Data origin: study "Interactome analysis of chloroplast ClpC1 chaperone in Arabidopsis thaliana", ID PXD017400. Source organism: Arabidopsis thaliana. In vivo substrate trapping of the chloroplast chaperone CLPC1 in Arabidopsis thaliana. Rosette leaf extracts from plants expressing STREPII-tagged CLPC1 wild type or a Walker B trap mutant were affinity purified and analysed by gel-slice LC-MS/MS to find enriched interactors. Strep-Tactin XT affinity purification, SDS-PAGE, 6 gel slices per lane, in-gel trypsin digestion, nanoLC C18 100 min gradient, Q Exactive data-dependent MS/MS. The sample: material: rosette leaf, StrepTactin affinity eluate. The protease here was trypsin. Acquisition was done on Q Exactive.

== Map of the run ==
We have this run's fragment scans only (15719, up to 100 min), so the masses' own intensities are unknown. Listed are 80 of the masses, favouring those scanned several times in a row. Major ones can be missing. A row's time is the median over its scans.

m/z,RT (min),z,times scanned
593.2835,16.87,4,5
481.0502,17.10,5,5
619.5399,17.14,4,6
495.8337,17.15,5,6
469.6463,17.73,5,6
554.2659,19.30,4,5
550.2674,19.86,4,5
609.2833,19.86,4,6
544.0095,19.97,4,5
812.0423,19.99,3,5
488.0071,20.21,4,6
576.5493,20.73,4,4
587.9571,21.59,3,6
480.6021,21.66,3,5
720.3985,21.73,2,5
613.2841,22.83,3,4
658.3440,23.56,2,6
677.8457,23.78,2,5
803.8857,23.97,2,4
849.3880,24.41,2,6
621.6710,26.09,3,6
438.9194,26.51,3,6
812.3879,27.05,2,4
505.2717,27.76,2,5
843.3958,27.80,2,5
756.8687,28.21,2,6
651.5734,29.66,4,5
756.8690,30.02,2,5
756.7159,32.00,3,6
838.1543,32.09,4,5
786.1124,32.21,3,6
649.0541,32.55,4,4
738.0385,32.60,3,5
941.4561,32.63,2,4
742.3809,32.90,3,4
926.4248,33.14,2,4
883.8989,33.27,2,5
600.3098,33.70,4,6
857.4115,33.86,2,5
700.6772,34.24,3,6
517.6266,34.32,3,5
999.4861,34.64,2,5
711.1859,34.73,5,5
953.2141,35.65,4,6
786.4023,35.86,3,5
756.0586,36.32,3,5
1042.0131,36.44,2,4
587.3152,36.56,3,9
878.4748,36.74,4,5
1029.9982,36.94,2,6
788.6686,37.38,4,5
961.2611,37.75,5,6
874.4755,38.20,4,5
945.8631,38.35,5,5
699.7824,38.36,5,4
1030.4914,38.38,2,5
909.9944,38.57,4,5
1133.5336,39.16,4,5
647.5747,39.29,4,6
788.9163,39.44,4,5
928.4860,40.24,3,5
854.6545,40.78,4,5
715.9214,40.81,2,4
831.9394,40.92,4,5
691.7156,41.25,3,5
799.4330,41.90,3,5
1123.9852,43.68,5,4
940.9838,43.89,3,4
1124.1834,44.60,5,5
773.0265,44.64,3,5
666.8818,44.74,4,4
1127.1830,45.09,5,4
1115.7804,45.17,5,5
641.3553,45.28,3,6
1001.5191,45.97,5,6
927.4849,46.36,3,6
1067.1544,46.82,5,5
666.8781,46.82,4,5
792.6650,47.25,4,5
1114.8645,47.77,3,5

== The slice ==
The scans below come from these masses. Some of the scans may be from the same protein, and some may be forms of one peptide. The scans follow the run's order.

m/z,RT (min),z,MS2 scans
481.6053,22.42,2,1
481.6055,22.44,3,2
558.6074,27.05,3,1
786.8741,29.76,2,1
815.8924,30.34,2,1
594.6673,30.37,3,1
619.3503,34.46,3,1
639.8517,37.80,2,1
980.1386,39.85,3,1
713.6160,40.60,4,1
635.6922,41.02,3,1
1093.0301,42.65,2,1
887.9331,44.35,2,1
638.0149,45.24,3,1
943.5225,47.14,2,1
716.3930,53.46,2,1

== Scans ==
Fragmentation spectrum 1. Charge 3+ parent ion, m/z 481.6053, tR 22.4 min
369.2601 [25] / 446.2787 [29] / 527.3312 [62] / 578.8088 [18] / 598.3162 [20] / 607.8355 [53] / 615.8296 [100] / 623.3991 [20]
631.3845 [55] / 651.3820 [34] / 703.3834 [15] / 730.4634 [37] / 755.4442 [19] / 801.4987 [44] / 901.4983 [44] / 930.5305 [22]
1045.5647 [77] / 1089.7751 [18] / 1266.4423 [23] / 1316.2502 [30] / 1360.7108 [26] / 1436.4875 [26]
Assignments:
y(11)²⁺	615.8296
y(9)	1045.5647
y(5)	631.3845
y(7)	801.4987
y(6)	730.4634
y(4)	446.2787
y(8)	930.5305
y(10)-NH3²⁺	578.8088
Proposed peptide: VIGQDEAVK(+57.02)AISR, probable
Protein: Chaperone protein ClpC2, chloroplastic (CLPC2, Q9SXJ7)

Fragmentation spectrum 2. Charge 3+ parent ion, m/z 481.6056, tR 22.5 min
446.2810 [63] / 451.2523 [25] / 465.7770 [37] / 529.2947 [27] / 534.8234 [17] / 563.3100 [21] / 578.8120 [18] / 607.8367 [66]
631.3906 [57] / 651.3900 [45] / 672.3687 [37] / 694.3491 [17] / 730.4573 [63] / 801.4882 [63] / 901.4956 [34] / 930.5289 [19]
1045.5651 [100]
The same precursor as scan 1 and at about the same time. The peaks in common include that scan's y(4), y(5), y(6), y(7), y(8) and y(9).
Assignments:
y(9)	1045.5651
y(4)	446.2810
y(7)	801.4882
y(6)	730.4573
y(5)	631.3906
y(8)²⁺	465.7770
y(12)²⁺	672.3687
y(8)	930.5289
y(10)-NH3²⁺	578.8120
Proposed peptide: VIGQDEAVK(+57.02)AISR, probable
Protein: Chaperone protein ClpC2, chloroplastic (CLPC2, Q9SXJ7)

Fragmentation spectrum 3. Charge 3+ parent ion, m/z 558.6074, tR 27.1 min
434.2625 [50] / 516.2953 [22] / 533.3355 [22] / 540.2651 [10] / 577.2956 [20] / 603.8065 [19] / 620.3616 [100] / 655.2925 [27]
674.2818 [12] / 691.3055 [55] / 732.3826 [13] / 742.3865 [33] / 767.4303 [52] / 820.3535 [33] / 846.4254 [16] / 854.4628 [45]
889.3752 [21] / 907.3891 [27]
Assignments:
y(6)	620.3616
b(6)	691.3055
y(7)	767.4303
y(4)	434.2625
y(8)	854.4628
b(7)	820.3535
b(8)	907.3891
b(12)-H2O²⁺	655.2925
y(5)	533.3355
b(8)-H2O	889.3752
b(6)-NH3	674.2818
Proposed peptide: KADFNDESFSVSISK, probable
Protein: E3 ubiquitin-protein ligase listerin (At5g58410, Q9FGI1)

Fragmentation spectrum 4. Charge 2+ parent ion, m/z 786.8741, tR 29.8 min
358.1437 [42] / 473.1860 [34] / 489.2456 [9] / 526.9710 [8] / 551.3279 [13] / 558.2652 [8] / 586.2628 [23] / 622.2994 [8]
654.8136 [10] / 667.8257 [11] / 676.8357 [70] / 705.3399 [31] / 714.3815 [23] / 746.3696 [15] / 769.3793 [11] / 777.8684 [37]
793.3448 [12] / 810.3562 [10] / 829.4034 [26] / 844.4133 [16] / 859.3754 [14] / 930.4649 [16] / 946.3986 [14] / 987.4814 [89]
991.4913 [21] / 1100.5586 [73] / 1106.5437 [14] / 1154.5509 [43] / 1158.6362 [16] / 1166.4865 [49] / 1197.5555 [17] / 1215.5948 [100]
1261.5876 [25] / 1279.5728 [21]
Assignments:
y(11)	1215.5948
y(9)	987.4814
y(10)	1100.5586
y(12)²⁺	676.8357
b(11)	1166.4865
p-H2O²⁺	777.8684
b(4)	473.1860
y(13)²⁺	705.3399
y(7)	829.4034
b(5)	586.2628
y(6)	714.3815
b(12)	1279.5728
y(11)-H2O	1197.5555
y(8)	930.4649
y(5)	551.3279
y(12)-H2O²⁺	667.8257
Proposed peptide: YGHDLGTDYSGIFK, secure
Protein: Protein ILITYHIA (ILA, F4I893)

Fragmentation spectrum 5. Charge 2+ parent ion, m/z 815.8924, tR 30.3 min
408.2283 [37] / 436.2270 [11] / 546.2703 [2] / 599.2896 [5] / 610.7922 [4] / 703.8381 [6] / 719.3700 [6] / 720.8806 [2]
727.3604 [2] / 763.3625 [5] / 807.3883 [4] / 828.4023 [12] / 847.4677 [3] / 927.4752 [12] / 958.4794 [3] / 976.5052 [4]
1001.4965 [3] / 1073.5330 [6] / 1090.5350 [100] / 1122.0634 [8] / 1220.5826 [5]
Assignments:
y(6)	719.3700
y(9)-H2O	1073.5330
y(11)²⁺	703.8381
y(10)	1220.5826
y(8)	976.5052
p-NH3²⁺	807.3883
y(10)²⁺	610.7922
y(7)	847.4677
y(9)²⁺	546.2703
Proposed peptide: (-17.03)-QLWEDEKNTESLR, secure
Protein: Disease resistance protein RPP2B (RPP2B, F4JT80)

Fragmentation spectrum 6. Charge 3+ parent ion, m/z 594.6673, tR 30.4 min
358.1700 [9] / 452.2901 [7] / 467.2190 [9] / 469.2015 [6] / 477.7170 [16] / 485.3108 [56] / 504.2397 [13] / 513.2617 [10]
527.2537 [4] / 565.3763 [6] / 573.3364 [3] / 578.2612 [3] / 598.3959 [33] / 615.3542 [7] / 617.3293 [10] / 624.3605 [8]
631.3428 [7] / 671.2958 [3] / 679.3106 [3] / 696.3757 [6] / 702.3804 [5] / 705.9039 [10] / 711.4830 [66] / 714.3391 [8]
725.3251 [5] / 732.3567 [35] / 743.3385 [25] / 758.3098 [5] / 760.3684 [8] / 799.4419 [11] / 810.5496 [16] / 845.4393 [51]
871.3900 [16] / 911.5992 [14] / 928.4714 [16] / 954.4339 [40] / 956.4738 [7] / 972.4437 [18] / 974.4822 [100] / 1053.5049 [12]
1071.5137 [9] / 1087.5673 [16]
Assignments:
y(7)	711.4830
y(5)	485.3108
b(8)-H2O	954.4339
y(6)	598.3959
b(6)	743.3385
b(8)	972.4437
b(7)	871.3900
b(8)-H2O²⁺	477.7170
y(8)	810.5496
y(9)	911.5992
b(9)-H2O	1053.5049
b(9)	1071.5137
b(6)-H2O	725.3251
b(9)-H2O²⁺	527.2537
b(5)-H2O	578.2612
Proposed peptide: LSHEEFQTVILPAAVK, probable
Protein: Protein ILITYHIA (ILA, F4I893)

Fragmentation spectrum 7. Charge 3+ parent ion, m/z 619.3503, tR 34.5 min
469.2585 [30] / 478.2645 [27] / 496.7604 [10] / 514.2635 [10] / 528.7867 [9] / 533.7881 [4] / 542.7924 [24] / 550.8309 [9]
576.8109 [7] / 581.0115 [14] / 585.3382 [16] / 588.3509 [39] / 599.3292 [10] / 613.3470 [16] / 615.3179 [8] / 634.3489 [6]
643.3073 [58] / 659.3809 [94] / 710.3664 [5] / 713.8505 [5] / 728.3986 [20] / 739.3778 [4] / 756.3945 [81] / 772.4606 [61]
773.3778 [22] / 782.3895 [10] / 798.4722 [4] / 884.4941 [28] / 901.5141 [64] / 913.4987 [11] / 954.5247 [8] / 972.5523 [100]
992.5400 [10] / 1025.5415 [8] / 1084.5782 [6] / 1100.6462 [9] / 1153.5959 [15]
Assignments:
y(9)	972.5523
y(6)	659.3809
b(6)	756.3945
y(8)	901.5141
y(7)	772.4606
b(5)	643.3073
y(5)	588.3509
b(8)-H2O²⁺	469.2585
b(7)	884.4941
b(8)²⁺	478.2645
b(9)²⁺	542.7924
a(6)	728.3986
p-H2O³⁺	613.3470
b(4)	514.2635
b(10)²⁺	599.3292
y(10)²⁺	550.8309
y(10)	1100.6462
y(9)-H2O	954.5247
b(9)	1084.5782
b(9)-H2O²⁺	533.7881
Proposed peptide: DREIELKAEIANVLSR, secure
Protein: Chaperone protein ClpC2, chloroplastic (CLPC2, Q9SXJ7)

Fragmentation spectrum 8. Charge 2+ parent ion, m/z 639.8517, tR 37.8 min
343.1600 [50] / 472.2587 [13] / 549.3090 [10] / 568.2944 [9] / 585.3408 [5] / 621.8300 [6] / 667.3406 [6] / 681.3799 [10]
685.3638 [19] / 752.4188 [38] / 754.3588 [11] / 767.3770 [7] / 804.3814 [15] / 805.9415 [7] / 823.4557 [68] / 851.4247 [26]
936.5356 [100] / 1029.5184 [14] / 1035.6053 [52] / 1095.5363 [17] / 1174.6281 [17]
Assignments:
y(8)	936.5356
y(7)	823.4557
y(9)	1035.6053
b(3)	343.1600
y(6)	752.4188
y(5)	681.3799
y(4)	568.2944
Proposed peptide: NEVLAALYMVR, secure
Protein: Protein ILITYHIA (ILA, F4I893)

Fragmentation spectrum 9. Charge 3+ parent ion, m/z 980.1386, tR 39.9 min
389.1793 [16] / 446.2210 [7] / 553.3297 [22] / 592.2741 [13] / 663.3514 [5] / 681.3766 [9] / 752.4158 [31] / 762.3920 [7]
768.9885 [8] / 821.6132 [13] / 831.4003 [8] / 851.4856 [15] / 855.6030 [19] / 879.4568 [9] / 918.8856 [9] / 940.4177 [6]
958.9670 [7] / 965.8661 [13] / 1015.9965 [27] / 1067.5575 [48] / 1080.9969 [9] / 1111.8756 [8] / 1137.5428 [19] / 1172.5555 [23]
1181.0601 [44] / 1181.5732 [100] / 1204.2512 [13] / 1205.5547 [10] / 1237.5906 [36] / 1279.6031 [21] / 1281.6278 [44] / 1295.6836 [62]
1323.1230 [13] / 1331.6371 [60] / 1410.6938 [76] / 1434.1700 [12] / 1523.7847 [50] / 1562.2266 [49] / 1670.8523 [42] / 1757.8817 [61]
Assignments:
y(12)	1410.6938
y(11)	1295.6836
y(15)	1757.8817
y(24)²⁺	1331.6371
y(13)	1523.7847
y(9)	1067.5575
y(21)²⁺	1181.0601
y(14)	1670.8523
y(22)²⁺	1237.5906
y(6)	752.4158
y(18)²⁺	1015.9965
y(21)-NH3²⁺	1172.5555
y(4)	553.3297
y(20)²⁺	1137.5428
y(7)	851.4856
y(24)-NH3²⁺	1323.1230
y(5)	681.3766
y(15)²⁺	879.4568
y(13)²⁺	762.3920
Proposed peptide: FQTSLSNEDSASFLDLDSEVAQHLQR as its M+1 isotope, secure
Protein: E3 ubiquitin-protein ligase listerin (At5g58410, Q9FGI1)

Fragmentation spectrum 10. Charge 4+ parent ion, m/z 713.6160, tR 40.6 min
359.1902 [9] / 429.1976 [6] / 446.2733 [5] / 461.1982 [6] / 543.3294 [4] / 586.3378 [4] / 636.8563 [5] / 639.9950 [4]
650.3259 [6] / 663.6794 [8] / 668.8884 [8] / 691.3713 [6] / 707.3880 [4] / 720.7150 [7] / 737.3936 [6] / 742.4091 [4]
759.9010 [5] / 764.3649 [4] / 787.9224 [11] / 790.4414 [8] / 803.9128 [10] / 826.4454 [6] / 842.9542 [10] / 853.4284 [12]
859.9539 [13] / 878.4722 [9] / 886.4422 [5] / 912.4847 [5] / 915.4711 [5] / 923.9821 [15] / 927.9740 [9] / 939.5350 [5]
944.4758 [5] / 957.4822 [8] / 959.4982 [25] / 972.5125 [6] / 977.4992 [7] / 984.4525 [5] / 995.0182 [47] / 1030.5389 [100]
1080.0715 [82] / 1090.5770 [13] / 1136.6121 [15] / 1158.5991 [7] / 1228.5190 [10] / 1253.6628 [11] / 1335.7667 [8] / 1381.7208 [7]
Assignments:
y(18)²⁺	1030.5389
y(19)²⁺	1080.0715
y(17)²⁺	995.0182
y(16)²⁺	959.4982
y(20)²⁺	1136.6121
y(15)²⁺	923.9821
y(14)²⁺	859.9539
y(9)	1090.5770
y(10)	1253.6628
y(3)	359.1902
y(17)³⁺	663.6794
y(11)	1381.7208
y(8)	977.4992
y(11)²⁺	691.3713
internal-DEAL	429.1976
y(12)²⁺	759.9010
y(15)-NH3²⁺	915.4711
y(16)³⁺	639.9950
Proposed peptide: YTDEALVAAAQLSHQYISDRFLPDK, secure
Protein: Chaperone protein ClpC2, chloroplastic (CLPC2, Q9SXJ7)

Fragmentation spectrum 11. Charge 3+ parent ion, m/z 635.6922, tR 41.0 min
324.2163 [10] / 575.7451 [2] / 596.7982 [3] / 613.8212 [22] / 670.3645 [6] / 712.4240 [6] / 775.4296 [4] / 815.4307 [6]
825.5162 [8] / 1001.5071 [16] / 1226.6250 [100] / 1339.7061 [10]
Assignments:
y(9)	1226.6250
y(9)²⁺	613.8212
y(7)	1001.5071
y(10)	1339.7061
y(6)	815.4307
y(10)²⁺	670.3645
y(12)²⁺	775.4296
Proposed peptide: ELLPIIPQWTFEYKK, probable
Protein: E3 ubiquitin-protein ligase listerin (At5g58410, Q9FGI1)

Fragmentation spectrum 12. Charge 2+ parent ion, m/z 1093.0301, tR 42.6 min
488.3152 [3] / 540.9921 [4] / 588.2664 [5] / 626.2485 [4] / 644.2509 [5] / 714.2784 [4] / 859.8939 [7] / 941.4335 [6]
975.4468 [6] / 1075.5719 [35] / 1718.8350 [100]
Assignments:
y(15)	1718.8350
y(9)	1075.5719
y(15)²⁺	859.8939
y(16)²⁺	941.4335
internal-PENSSE	644.2509
internal-PDFLD	588.2664
y(4)	488.3152
Proposed peptide: GFVYPENSSEPDFLDEIVK, uncertain
Protein: Disease resistance protein RPP2B (RPP2B, F4JT80), if the peptide is right

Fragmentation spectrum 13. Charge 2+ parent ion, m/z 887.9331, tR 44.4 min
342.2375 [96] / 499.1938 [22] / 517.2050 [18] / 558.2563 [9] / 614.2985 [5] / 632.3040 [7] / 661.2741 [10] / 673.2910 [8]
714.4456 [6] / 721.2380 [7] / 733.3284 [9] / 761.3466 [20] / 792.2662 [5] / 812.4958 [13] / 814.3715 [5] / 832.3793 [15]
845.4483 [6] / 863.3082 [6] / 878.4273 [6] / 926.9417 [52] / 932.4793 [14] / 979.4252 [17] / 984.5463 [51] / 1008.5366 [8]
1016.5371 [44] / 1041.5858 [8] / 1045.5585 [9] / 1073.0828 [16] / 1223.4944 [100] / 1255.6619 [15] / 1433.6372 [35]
Assignments:
b(12)	1223.4944
y(3)	342.2375
b(14)	1433.6372
b(8)	761.3466
b(10)	979.4252
b(9)	832.3793
b(7)	632.3040
b(9)-H2O	814.3715
b(7)-H2O	614.2985
Proposed peptide: VGGFAAEEAM(+15.99)EDPIPIL, probable
Protein: Chaperone protein ClpC2, chloroplastic (CLPC2, Q9SXJ7)

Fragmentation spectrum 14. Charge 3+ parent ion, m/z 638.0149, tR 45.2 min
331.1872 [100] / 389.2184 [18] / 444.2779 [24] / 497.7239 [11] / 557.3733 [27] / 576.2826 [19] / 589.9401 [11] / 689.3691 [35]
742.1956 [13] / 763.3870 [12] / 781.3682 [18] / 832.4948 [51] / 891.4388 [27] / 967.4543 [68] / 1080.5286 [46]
Assignments:
b(8)	967.4543
y(7)	832.4948
b(9)	1080.5286
b(6)	689.3691
y(5)	557.3733
y(4)	444.2779
b(5)	576.2826
internal-IFQ	389.2184
Proposed peptide: GFKDQIYDIFQLLPSK, probable
Protein: Eukaryotic initiation factor 4A-3 (TIF4A-3, Q9CAI7)

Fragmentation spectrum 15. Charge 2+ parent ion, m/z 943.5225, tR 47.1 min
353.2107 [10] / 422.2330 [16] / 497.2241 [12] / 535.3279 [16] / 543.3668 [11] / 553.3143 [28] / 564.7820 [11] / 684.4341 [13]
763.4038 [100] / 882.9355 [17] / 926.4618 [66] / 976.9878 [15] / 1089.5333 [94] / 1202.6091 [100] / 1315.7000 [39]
Assignments:
y(6)	763.4038
y(9)	1202.6091
y(8)	1089.5333
y(7)	926.4618
y(10)	1315.7000
b(7)	684.4341
Proposed peptide: SLLGSLILYYPIDQYK, probable
Protein: Proteasome activator subunit 4 (PA200, F4JC97)

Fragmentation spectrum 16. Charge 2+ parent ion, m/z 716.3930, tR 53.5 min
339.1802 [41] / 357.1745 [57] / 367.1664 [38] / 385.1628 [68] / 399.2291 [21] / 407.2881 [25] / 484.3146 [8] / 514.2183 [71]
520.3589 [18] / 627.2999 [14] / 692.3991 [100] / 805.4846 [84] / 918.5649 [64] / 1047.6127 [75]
Assignments:
y(6)	692.3991
y(7)	805.4846
y(9)	1047.6127
b(5)	514.2183
y(8)	918.5649
b(4)-H2O	367.1664
b(6)	627.2999
Proposed peptide: (-17.03)-QSSVELLGDLLFK, probable
Protein: Protein ILITYHIA (ILA, F4I893)

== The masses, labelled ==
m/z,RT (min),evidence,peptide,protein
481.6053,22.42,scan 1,VIGQDEAVK(+57.02)AISR,CLPC2
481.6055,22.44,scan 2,VIGQDEAVK(+57.02)AISR,CLPC2
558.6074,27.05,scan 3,KADFNDESFSVSISK,At5g58410
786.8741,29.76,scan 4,YGHDLGTDYSGIFK,ILA
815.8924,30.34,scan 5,(-17.03)-QLWEDEKNTESLR,RPP2B
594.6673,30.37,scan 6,LSHEEFQTVILPAAVK,ILA
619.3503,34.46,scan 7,DREIELKAEIANVLSR,CLPC2
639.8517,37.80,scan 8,NEVLAALYMVR,ILA
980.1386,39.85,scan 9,FQTSLSNEDSASFLDLDSEVAQHLQR as its M+1 isotope,At5g58410
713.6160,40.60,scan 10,YTDEALVAAAQLSHQYISDRFLPDK,CLPC2
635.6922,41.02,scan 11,ELLPIIPQWTFEYKK,At5g58410
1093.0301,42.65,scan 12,GFVYPENSSEPDFLDEIVK (uncertain),"RPP2B, if the peptide is right"
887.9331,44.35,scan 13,VGGFAAEEAM(+15.99)EDPIPIL,CLPC2
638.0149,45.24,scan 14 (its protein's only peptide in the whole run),GFKDQIYDIFQLLPSK,TIF4A-3 (rests on one peptide)
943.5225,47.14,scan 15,SLLGSLILYYPIDQYK,PA200
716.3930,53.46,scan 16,(-17.03)-QSSVELLGDLLFK,ILA

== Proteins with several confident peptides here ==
- Scans 1, 2, 7, 10 and 13: 4 peptides of Chaperone protein ClpC2, chloroplastic (CLPC2, Q9SXJ7). These scans cover residues 481-505, 559-574, 631-643 and 936-952 of its 952 residues.
- Scans 3, 9 and 11: 3 peptides of E3 ubiquitin-protein ligase listerin (At5g58410, Q9FGI1). These scans cover residues 44-69, 96-110 and 1724-1738 of its 1873 residues.
- Scans 4, 6, 8 and 16: 4 peptides of Protein ILITYHIA (ILA, F4I893). These scans cover residues 360-375, 1186-1199, 1861-1873 and 1911-1921 of its 2696 residues.